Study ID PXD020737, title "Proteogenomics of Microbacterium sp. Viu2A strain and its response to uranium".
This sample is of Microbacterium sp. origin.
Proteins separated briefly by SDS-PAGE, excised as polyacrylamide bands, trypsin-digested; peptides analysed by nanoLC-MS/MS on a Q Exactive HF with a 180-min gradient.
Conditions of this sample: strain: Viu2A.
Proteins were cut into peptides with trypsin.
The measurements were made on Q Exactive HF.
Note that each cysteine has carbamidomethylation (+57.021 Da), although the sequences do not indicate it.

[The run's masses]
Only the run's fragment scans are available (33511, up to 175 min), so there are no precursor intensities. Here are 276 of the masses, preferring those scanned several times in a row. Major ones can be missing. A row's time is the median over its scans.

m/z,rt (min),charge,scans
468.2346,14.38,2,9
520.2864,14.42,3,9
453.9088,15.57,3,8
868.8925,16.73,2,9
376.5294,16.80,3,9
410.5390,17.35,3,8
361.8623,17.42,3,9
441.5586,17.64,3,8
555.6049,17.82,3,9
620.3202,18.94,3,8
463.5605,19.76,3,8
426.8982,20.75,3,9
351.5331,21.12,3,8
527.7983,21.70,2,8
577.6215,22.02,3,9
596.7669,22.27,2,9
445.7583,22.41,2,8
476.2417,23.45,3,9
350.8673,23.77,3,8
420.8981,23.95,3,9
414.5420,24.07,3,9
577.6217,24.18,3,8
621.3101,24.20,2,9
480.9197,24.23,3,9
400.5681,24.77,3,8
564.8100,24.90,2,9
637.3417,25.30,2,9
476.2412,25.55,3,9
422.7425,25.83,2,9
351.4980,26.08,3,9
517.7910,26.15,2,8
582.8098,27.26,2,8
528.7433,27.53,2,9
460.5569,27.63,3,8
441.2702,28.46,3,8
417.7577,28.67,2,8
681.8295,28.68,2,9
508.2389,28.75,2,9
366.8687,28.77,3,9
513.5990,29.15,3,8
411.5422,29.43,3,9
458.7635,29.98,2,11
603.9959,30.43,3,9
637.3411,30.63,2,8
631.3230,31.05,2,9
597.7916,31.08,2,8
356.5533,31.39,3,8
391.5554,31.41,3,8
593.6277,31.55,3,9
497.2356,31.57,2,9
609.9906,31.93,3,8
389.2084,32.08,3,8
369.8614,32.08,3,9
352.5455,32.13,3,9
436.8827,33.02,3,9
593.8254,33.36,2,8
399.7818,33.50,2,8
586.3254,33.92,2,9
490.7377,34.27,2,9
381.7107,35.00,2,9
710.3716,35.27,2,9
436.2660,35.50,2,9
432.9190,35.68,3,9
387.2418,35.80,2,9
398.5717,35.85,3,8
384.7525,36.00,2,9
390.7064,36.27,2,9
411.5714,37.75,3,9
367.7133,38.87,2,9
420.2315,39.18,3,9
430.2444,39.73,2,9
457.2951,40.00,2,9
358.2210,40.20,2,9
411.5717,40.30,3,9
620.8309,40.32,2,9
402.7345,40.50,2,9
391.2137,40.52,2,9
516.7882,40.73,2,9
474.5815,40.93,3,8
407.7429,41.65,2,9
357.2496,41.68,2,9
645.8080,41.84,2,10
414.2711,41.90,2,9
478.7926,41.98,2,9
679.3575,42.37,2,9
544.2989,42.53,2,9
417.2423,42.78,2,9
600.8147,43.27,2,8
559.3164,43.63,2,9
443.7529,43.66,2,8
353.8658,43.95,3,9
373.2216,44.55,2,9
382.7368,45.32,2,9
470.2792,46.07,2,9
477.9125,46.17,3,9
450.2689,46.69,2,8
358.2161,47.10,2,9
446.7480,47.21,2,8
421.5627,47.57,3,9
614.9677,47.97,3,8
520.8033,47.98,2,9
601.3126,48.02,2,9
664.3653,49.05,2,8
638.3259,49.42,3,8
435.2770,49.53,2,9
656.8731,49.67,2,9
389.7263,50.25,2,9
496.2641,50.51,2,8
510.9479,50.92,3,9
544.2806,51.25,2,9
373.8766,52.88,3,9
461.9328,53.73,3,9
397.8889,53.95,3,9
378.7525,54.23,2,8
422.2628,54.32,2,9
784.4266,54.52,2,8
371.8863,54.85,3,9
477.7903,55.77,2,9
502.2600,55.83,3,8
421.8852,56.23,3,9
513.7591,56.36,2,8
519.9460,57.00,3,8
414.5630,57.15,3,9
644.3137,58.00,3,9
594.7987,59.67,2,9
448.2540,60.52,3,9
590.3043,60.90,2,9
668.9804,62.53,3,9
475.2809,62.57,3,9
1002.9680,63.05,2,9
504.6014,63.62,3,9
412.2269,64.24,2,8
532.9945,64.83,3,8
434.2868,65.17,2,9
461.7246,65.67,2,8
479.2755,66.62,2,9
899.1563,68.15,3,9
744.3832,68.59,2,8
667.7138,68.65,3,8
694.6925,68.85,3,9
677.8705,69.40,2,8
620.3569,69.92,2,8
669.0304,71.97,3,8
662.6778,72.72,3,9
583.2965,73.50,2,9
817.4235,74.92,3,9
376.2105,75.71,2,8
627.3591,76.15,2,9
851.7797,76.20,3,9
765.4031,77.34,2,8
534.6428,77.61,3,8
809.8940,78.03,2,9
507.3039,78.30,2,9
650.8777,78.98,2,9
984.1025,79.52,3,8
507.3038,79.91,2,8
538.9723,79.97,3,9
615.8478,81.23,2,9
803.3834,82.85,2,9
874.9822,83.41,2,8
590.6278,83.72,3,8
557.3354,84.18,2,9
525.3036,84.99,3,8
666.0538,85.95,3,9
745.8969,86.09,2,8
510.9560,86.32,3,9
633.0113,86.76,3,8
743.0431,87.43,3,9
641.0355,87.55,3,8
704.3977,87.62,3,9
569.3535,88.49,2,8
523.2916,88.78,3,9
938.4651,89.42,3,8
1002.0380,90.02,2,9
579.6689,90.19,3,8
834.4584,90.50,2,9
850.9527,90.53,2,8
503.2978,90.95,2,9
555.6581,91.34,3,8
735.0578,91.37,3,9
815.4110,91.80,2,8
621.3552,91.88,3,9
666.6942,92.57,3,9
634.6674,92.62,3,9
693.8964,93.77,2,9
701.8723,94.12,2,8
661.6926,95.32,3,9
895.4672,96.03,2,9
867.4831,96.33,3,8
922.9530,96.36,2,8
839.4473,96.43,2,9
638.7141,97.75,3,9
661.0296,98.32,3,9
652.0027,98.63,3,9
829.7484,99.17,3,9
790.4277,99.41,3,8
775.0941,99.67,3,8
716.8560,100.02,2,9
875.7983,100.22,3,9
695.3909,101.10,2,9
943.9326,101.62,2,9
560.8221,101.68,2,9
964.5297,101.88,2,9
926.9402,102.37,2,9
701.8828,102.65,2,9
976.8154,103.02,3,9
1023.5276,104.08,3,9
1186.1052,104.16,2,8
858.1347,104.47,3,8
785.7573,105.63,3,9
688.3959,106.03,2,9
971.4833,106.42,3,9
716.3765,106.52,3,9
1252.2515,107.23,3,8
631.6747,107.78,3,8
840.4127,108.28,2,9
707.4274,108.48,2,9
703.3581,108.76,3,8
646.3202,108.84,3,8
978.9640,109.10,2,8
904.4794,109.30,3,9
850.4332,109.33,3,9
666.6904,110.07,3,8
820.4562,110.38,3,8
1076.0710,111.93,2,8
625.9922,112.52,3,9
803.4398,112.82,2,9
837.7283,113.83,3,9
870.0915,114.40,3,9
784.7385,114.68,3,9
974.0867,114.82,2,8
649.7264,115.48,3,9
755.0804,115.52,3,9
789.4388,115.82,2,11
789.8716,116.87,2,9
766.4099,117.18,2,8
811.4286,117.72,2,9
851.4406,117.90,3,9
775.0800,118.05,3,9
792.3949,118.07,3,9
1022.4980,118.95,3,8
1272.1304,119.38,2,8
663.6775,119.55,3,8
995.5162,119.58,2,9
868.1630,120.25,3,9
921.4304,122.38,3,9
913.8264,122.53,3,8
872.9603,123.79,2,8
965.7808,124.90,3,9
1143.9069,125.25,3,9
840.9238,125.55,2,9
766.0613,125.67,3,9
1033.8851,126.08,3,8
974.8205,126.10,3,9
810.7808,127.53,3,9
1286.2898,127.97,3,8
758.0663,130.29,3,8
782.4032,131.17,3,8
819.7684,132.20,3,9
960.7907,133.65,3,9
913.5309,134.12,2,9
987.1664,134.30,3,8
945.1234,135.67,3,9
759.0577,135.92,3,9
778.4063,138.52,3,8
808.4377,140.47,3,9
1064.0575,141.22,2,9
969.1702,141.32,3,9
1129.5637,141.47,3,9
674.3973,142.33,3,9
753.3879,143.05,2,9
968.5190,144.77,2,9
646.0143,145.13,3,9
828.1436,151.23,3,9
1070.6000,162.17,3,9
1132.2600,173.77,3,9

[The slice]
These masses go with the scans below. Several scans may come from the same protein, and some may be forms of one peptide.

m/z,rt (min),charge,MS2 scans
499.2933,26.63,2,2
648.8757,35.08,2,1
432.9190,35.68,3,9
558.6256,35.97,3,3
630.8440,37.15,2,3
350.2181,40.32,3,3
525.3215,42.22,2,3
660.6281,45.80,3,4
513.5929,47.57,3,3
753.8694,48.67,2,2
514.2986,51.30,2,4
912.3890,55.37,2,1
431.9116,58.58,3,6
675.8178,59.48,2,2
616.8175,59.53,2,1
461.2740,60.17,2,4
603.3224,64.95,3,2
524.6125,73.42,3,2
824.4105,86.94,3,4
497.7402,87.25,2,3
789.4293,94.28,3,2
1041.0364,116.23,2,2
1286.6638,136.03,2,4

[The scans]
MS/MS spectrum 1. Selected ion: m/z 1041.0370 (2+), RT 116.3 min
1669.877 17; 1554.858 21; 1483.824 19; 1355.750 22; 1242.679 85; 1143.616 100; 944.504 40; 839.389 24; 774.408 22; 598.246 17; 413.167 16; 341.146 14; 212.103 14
Candidate peptides: {"NPEADAQLVAQGIAEQLSAR": "probable, 95%"}
Protein: 30S ribosomal protein S3 (rpsC, A0ACD4B4N2, Microbacterium maritypicum)
Marked peaks:
774.408  y7
944.504  y9
1143.616  y11
1242.679  y12
1355.750  y13
1483.824  y14
1554.858  y15
1669.877  y16
212.103  b2
341.146  b3
598.246  b6
839.389  b8
413.167  internal-PEAD

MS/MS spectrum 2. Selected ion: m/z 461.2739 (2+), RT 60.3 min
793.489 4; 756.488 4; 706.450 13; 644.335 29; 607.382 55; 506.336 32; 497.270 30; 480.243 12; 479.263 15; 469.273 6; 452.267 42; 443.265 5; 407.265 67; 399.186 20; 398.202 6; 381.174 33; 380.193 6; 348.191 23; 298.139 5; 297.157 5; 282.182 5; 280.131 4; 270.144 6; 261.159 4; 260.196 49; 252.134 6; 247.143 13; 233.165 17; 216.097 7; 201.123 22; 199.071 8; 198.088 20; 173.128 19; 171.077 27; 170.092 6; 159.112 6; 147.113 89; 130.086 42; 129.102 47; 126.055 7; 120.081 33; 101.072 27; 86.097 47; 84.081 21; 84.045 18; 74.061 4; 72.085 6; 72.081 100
Candidate peptides: {"QSVTVFLK": "confident, 99%"}
Protein: DNA-directed RNA polymerase subunit beta (rpoB, A0AAD3X169, Microbacterium maritypicum)
Marked peaks:
147.113  y1
260.196  y2
407.265  y3
506.336  y4
607.382  y5
706.450  y6
793.489  y7
216.097  b2
129.102  y1-H2O
130.086  y1-NH3
198.088  b2-H2O
199.071  b2-NH3
297.157  b3-H2O
298.139  b3-NH3
398.202  b4-H2O
399.186  b4-NH3
497.270  b5-H2O
644.335  b6-H2O
101.072  a1
452.267  precursor-H2O++
173.128  internal-VT-CO
201.123  internal-VT
233.165  internal-FL-CO
247.143  internal-VF
261.159  internal-FL
348.191  internal-TVF
72.081  imm(V)
74.061  imm(T)
84.045  imm(Q-NH3)
84.081  imm(K-NH3)
86.097  imm(L/I)
120.081  imm(F)

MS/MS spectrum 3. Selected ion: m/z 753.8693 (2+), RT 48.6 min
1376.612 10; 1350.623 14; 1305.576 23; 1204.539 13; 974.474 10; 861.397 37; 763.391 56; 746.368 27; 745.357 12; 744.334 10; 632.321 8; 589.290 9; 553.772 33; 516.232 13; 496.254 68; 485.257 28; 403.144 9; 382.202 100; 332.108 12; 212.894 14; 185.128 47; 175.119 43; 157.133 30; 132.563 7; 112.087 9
Candidate peptides: {"LATDDIDNFGNRR": "probable, 90%"}
Protein: DNA-directed RNA polymerase subunit beta (rpoB, A0AAD3X169, Microbacterium maritypicum)
Marked peaks:
175.119  y1
763.391  y6
382.202  y6++
496.254  y8++
553.772  y9++
185.128  b2
516.232  b5
744.334  b7
485.257  y4-NH3
632.321  y5-NH3
746.368  y6-NH3
861.397  y7-NH3
974.474  y8-NH3
1204.539  y10-NH3
1305.576  y11-NH3
1376.612  y12-NH3
157.133  a2
745.357  precursor-NH3++
332.108  internal-TDD
403.144  internal-ATDD
112.087  imm(R-NH3)

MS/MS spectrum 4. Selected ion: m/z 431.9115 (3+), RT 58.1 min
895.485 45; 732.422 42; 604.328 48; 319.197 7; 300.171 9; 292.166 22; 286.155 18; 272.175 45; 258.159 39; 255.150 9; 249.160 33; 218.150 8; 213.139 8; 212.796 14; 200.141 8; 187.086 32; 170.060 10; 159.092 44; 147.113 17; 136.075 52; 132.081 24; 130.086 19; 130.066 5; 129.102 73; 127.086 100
Candidate peptides: {"VWIYKGDLTAK": "confident, 99%"}
Protein: 30S ribosomal protein S3 (rpsC, A0ACD4B4N2, Microbacterium maritypicum)
Marked peaks:
147.113  y1
218.150  y2
319.197  y3
604.328  y6
732.422  y7
895.485  y8
286.155  b2
129.102  y1-H2O
130.086  y1-NH3
200.141  y2-H2O
258.159  a2
272.175  internal-WI-CO
292.166  internal-YK
300.171  internal-WI
136.075  imm(Y)
159.092  imm(W)

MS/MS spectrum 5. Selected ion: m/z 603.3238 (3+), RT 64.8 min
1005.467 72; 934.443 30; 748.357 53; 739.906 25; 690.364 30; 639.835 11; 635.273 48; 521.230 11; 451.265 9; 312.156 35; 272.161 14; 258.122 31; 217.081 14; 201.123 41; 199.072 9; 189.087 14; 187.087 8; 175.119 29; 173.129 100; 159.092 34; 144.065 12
Candidate peptides: {"DTIVTKEDALRDIYR": "probable, 90%"}
Protein: DNA-directed RNA polymerase subunit beta (rpoB, A0AAD3X169, Microbacterium maritypicum)
Marked peaks:
175.119  y1
451.265  y3
639.835  y10++
690.364  y11++
739.906  y12++
217.081  b2
199.072  b2-H2O
312.156  b3-H2O
189.087  a2

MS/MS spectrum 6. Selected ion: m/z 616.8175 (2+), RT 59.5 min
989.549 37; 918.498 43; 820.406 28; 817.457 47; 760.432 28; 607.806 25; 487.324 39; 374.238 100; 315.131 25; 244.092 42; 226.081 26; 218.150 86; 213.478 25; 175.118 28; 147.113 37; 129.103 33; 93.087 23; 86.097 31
Candidate peptides: {"QDATGSWIGVAK": "confident, 99%"}
Protein: Nicotinate phosphoribosyltransferase (MLI01_11820, A0A4Y4B7V3, Microbacterium maritypicum)
Marked peaks:
147.113  y1
218.150  y2
374.238  y4
487.324  y5
760.432  y7
817.457  y8
918.498  y9
989.549  y10
244.092  b2
315.131  b3
129.103  y1-H2O
226.081  b2-H2O
607.806  precursor-H2O++
86.097  imm(L/I)

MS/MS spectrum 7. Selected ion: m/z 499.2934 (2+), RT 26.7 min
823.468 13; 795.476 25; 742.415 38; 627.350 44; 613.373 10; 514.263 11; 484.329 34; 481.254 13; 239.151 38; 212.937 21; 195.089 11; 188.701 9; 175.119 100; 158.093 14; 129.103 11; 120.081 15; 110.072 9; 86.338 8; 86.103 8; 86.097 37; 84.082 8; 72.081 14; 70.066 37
Candidate peptides: {"VREELPVR": "confident, 99%"}
Protein: Nicotinate phosphoribosyltransferase (MLI01_11820, A0A4Y4B7V3, Microbacterium maritypicum)
Marked peaks:
175.119  y1
484.329  y4
613.373  y5
742.415  y6
514.263  b4
627.350  b5
823.468  b7
158.093  y1-NH3
239.151  b2-NH3
795.476  a7
70.066  imm(P)
72.081  imm(V)
86.097  imm(L/I)

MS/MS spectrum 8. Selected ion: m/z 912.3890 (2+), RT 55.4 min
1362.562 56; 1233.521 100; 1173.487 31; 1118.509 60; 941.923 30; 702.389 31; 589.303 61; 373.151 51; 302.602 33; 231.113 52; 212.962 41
Candidate peptides: {"EFNAEDGDDELGSGVNR": "probable, 90%"}
Protein: DNA-directed RNA polymerase subunit beta (rpoB, A0AAD3X169, Microbacterium maritypicum)
Marked peaks:
589.303  y6
702.389  y7
1118.509  y11
1233.521  y12
1362.562  y13
373.151  b3-H2O

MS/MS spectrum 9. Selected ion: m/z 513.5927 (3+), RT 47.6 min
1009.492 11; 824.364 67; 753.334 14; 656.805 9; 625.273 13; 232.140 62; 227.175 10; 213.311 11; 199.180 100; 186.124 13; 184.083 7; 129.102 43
Candidate peptides: {"LIDSTGKAQMFDGR": "probable, 90%"}
Protein: DNA-directed RNA polymerase subunit beta (rpoB, A0AAD3X169, Microbacterium maritypicum)
Marked peaks:
232.140  y2
625.273  y5
753.334  y6
824.364  y7
1009.492  y9
656.805  y12++
227.175  b2
199.180  a2
186.124  internal-GK

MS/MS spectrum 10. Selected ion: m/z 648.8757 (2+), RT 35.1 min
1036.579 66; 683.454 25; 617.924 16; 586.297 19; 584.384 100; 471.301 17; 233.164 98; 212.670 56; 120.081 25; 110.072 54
Candidate peptides: {"FIESHVLARPK": "probable, 90%"}
Protein: DNA-directed RNA polymerase subunit beta (rpoB, A0AAD3X169, Microbacterium maritypicum)
Marked peaks:
471.301  y4
584.384  y5
683.454  y6
1036.579  y9
233.164  a2
110.072  imm(H)
120.081  imm(F)

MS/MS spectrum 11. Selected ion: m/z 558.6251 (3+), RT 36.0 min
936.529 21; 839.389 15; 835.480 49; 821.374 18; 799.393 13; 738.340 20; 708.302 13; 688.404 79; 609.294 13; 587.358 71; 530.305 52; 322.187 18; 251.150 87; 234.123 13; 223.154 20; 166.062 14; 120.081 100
Candidate peptides: {"LHAGTEETFTGIRGGK": "probable, 90%"}
Protein: DNA-directed RNA polymerase subunit beta (rpoB, A0AAD3X169, Microbacterium maritypicum)
Marked peaks:
587.358  y6
688.404  y7
835.480  y8
936.529  y9
251.150  b2
322.187  b3
609.294  b6
738.340  b7
839.389  b8
821.374  b8-H2O
223.154  a2
120.081  imm(F)

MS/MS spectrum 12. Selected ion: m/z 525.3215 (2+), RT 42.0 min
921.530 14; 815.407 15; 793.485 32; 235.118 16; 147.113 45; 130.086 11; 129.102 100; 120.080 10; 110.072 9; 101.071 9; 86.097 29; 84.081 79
Candidate peptides: {"KQSVTVFLK": "probable, 90%"}
Protein: DNA-directed RNA polymerase subunit beta (rpoB, A0AAD3X169, Microbacterium maritypicum)
Marked peaks:
147.113  y1
793.485  y7
921.530  y8
129.102  y1-H2O
130.086  y1-NH3
84.081  imm(K-NH3)
86.097  imm(L/I)
101.071  imm(Q)
120.080  imm(F)

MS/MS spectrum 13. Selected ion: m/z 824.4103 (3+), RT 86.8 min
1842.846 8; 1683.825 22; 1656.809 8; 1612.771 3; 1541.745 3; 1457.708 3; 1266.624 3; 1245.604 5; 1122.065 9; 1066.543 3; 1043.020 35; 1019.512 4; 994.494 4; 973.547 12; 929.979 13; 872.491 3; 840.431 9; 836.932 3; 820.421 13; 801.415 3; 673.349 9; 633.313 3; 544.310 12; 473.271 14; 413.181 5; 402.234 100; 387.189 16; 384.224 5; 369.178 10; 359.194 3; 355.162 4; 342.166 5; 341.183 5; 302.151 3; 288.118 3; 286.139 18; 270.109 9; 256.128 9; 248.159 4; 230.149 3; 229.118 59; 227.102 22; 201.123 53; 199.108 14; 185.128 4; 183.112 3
Candidate peptides: {"VEGTPEWASRLPEQAFEAAPGTK": "confident, 99%"}
Protein: DNA-directed RNA polymerase subunit beta (rpoB, A0AAD3X169, Microbacterium maritypicum)
Marked peaks:
248.159  y2
402.234  y4
473.271  y5
544.310  y6
673.349  y7
820.421  y8
1019.512  y10
1245.604  y12
801.415  y15++
836.932  y16++
929.979  y17++
994.494  y18++
1043.020  y19++
1122.065  y21++
229.118  b2
286.139  b3
387.189  b4
230.149  y2-H2O
384.224  y4-H2O
369.178  b4-H2O
201.123  a2
359.194  a4
199.108  internal-TP
227.102  internal-PE
256.128  internal-GTP
270.109  internal-EGT-H2O
288.118  internal-EGT
355.162  internal-PEQ
413.181  internal-PEW

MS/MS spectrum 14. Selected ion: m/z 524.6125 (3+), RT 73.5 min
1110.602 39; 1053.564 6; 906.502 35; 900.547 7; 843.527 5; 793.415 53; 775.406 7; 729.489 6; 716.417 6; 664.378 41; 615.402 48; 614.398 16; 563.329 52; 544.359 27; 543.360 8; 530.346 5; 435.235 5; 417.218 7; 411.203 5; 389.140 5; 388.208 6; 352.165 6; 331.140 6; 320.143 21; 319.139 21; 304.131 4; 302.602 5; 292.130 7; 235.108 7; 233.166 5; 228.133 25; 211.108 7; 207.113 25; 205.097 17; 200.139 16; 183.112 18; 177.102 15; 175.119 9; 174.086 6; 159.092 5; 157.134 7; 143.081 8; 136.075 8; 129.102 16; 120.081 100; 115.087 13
Candidate peptides: {"INSFGFIETPYRK": "confident, 99%"}
Protein: DNA-directed RNA polymerase subunit beta (rpoB, A0AAD3X169, Microbacterium maritypicum)
Marked peaks:
563.329  y4
664.378  y5
793.415  y6
906.502  y7
1053.564  y8
1110.602  y9
228.133  b2
129.102  y1-H2O
775.406  y6-H2O
388.208  y6-H2O++
211.108  b2-NH3
200.139  a2
177.102  internal-FG-CO
205.097  internal-FG
207.113  internal-SF-CO
235.108  internal-SF
292.130  internal-SFG
352.165  internal-FGF
120.081  imm(F)
136.075  imm(Y)

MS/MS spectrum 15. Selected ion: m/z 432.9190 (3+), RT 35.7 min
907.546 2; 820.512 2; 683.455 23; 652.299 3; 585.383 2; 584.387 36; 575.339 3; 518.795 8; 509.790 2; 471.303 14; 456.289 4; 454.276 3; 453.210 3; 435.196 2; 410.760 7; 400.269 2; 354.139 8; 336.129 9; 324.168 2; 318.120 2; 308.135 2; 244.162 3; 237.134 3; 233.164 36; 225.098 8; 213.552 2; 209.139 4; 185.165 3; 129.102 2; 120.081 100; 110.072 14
The same neutral mass as scan 10, at another charge. Shared peaks include scan 10's y4, y5 and y6.
Candidate peptides: {"FIESHVLARPK": "confident, 99%"}
Protein: DNA-directed RNA polymerase subunit beta (rpoB, A0AAD3X169, Microbacterium maritypicum)
Marked peaks:
244.162  y2
400.269  y3
471.303  y4
584.387  y5
683.455  y6
820.512  y7
410.760  y7++
907.546  y8
454.276  y8++
518.795  y9++
575.339  y10++
129.102  y1-H2O
509.790  y9-H2O++
233.164  a2
209.139  internal-HV-CO
225.098  internal-SH
237.134  internal-HV
324.168  internal-SHV
336.129  internal-ESH-H2O
354.139  internal-ESH
453.210  internal-ESHV
110.072  imm(H)
120.081  imm(F)

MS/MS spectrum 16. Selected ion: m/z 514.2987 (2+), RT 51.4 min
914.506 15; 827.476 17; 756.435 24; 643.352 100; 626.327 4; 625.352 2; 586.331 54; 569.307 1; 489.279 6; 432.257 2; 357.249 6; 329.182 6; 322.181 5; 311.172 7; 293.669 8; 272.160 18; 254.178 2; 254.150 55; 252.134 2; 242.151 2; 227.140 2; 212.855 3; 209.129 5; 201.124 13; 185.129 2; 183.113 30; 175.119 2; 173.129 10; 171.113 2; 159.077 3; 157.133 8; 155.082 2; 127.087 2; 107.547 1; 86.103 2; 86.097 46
Candidate peptides: {"LSALGPGGLSR": "confident, 99%"}
Protein: DNA-directed RNA polymerase subunit beta (rpoB, A0AAD3X169, Microbacterium maritypicum)
Marked peaks:
175.119  y1
432.257  y4
489.279  y5
586.331  y6
293.669  y6++
643.352  y7
322.181  y7++
756.435  y8
827.476  y9
914.506  y10
201.124  b2
272.160  b3
569.307  y6-NH3
626.327  y7-NH3
183.113  b2-H2O
254.150  b3-H2O
173.129  a2
127.087  internal-GP-CO
155.082  internal-GP
157.133  internal-AL-CO
159.077  internal-SA
171.113  internal-LG
185.129  internal-AL
242.151  internal-ALG
329.182  internal-SALG
86.097  imm(L/I)

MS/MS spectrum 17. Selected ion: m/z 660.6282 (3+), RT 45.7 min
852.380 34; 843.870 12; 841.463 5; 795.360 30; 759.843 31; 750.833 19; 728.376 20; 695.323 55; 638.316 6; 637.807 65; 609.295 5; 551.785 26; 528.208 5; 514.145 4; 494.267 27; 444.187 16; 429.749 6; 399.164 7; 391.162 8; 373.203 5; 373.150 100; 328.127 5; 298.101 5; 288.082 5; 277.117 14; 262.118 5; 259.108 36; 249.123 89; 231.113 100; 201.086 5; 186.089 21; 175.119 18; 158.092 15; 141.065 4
Candidate peptides: {"EFNAEDGDDELGSGVNRR": "confident, 99%"}
Protein: DNA-directed RNA polymerase subunit beta (rpoB, A0AAD3X169, Microbacterium maritypicum)
Marked peaks:
175.119  y1
373.203  y7++
429.749  y8++
494.267  y9++
551.785  y10++
609.295  y11++
637.807  y12++
695.323  y13++
759.843  y14++
795.360  y15++
852.380  y16++
277.117  b2
391.162  b3
158.092  y1-NH3
728.376  y7-NH3
841.463  y8-NH3
750.833  y14-H2O++
843.870  y16-NH3++
259.108  b2-H2O
373.150  b3-H2O
444.187  b4-H2O
249.123  a2
186.089  internal-NA
201.086  internal-AE
262.118  internal-FN
288.082  internal-DGD

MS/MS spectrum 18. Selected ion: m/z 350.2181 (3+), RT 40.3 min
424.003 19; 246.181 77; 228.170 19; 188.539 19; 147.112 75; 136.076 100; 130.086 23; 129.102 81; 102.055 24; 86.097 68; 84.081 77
Candidate peptides: {"VKVYEAIVK": "probable, 90%"}
Protein: DNA-directed RNA polymerase subunit beta (rpoB, A0AAD3X169, Microbacterium maritypicum)
Marked peaks:
147.112  y1
246.181  y2
228.170  b2
129.102  y1-H2O
130.086  y1-NH3
84.081  imm(K-NH3)
86.097  imm(L/I)
102.055  imm(E)
136.076  imm(Y)

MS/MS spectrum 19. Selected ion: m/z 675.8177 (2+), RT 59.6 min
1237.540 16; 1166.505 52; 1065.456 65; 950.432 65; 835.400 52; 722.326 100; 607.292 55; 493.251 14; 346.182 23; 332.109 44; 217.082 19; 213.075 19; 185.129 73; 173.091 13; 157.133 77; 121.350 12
Candidate peptides: {"LATDDIDNFGNR": "confident, 99%"}
Protein: DNA-directed RNA polymerase subunit beta (rpoB, A0AAD3X169, Microbacterium maritypicum)
Marked peaks:
346.182  y3
493.251  y4
607.292  y5
722.326  y6
835.400  y7
950.432  y8
1065.456  y9
1166.505  y10
1237.540  y11
185.129  b2
157.133  a2
173.091  internal-AT
217.082  internal-TD
332.109  internal-TDD

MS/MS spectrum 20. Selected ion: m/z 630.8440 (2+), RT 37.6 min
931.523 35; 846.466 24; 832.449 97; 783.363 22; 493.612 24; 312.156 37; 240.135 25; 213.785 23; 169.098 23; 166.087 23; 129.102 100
Candidate peptides: {"DTIVTKEDALR": "possible, 60%"}
Protein: DNA-directed RNA polymerase subunit beta (rpoB, A0AAD3X169, Microbacterium maritypicum), if the peptide is right
Marked peaks:
832.449  y7
931.523  y8
312.156  b3-H2O

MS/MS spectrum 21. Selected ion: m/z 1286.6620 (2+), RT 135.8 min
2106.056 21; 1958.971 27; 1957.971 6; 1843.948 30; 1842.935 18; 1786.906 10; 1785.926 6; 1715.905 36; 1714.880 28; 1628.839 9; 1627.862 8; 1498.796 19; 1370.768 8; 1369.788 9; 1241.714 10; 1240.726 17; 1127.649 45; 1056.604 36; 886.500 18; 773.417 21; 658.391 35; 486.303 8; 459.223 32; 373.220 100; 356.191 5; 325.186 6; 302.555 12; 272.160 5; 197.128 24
Candidate peptides: {"VATPVFDGASEEEIAGLLDATIPTR": "confident, 99%"}
Protein: DNA-directed RNA polymerase subunit beta (rpoB, A0AAD3X169, Microbacterium maritypicum)
Marked peaks:
373.220  y3
486.303  y4
658.391  y6
773.417  y7
886.500  y8
1056.604  y10
1127.649  y11
1240.726  y12
1498.796  y14
1627.862  y15
1714.880  y16
1785.926  y17
1842.935  y18
1957.971  y19
272.160  b3
356.191  y3-NH3
197.128  internal-PV
459.223  internal-PVFD
1843.948  y18 iso1

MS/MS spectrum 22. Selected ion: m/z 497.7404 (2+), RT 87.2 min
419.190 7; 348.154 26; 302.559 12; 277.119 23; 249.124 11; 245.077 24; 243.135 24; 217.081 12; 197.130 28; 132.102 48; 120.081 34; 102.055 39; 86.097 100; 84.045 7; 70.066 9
Candidate peptides: {"FEAASIDEI": "confident, 99%"}
Protein: DNA-directed RNA polymerase subunit beta (rpoB, A0AAD3X169, Microbacterium maritypicum)
Marked peaks:
132.102  y1
277.119  b2
348.154  b3
419.190  b4
243.135  y2-H2O
249.124  a2
217.081  internal-DE-CO
245.077  internal-DE
84.045  imm(E-H2O)
86.097  imm(L/I)
102.055  imm(E)
120.081  imm(F)

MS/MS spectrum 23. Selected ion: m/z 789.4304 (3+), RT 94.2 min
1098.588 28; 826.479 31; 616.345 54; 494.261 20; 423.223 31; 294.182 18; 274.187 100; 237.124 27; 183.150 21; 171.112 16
Candidate peptides: {"VAGTELGGVRIDSGDLPIVAGDVR": "possible, 60%"}
Protein: Nicotinate phosphoribosyltransferase (MLI01_11820, A0A4Y4B7V3, Microbacterium maritypicum), if the peptide is right
Marked peaks:
274.187  y2
616.345  y6
826.479  y8
1098.588  y22++
171.112  b2

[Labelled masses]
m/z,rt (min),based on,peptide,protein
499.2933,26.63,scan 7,VREELPVR,Nicotinate phosphoribosyltransferase (A0A4Y4B7V3)
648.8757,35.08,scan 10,FIESHVLARPK,rpoB
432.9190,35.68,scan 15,FIESHVLARPK,rpoB
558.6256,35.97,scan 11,LHAGTEETFTGIRGGK,rpoB
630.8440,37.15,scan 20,DTIVTKEDALR (uncertain),"rpoB, if the peptide is right"
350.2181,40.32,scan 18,VKVYEAIVK,rpoB
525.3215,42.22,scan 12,KQSVTVFLK,rpoB
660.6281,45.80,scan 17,EFNAEDGDDELGSGVNRR,rpoB
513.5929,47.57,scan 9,LIDSTGKAQMFDGR,rpoB
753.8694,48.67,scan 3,LATDDIDNFGNRR,rpoB
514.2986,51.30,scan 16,LSALGPGGLSR,rpoB
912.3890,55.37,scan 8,EFNAEDGDDELGSGVNR,rpoB
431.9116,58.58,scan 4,VWIYKGDLTAK,rpsC
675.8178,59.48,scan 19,LATDDIDNFGNR,rpoB
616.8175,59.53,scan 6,QDATGSWIGVAK,Nicotinate phosphoribosyltransferase (A0A4Y4B7V3)
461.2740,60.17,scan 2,QSVTVFLK,rpoB
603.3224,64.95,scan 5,DTIVTKEDALRDIYR,rpoB
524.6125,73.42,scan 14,INSFGFIETPYRK,rpoB
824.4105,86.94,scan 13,VEGTPEWASRLPEQAFEAAPGTK,rpoB
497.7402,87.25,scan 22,FEAASIDEI,rpoB
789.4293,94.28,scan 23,VAGTELGGVRIDSGDLPIVAGDVR (uncertain),"Nicotinate phosphoribosyltransferase (A0A4Y4B7V3), if the peptide is right"
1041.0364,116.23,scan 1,NPEADAQLVAQGIAEQLSAR,rpsC
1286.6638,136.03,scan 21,VATPVFDGASEEEIAGLLDATIPTR,rpoB

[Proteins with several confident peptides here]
- Scans 1 and 4: 2 peptides of 30S ribosomal protein S3 (rpsC, A0ACD4B4N2, Microbacterium maritypicum). These scans cover residues 112-131 and 204-214 of its 251 residues.
- Scans 2, 3, 5, 8, 9, 10, 11, 12, 13, 14, 15, 16, 17, 18, 19, 21 and 22: 16 peptides of DNA-directed RNA polymerase subunit beta (rpoB, A0AAD3X169, Microbacterium maritypicum). These scans cover residues 219-227, 253-267, 334-349, 355-367, 445-455, 496-508, 544-554, 844-861, 939-986, 991-1004, 1090-1098 and 1159-1167 of its 1167 residues. Scan 20 may belong here too.
- Scans 6 and 7: 2 peptides of Nicotinate phosphoribosyltransferase (MLI01_11820, A0A4Y4B7V3, Microbacterium maritypicum). These scans cover residues 325-336 and 415-422 of its 441 residues. Scan 23 may belong here too.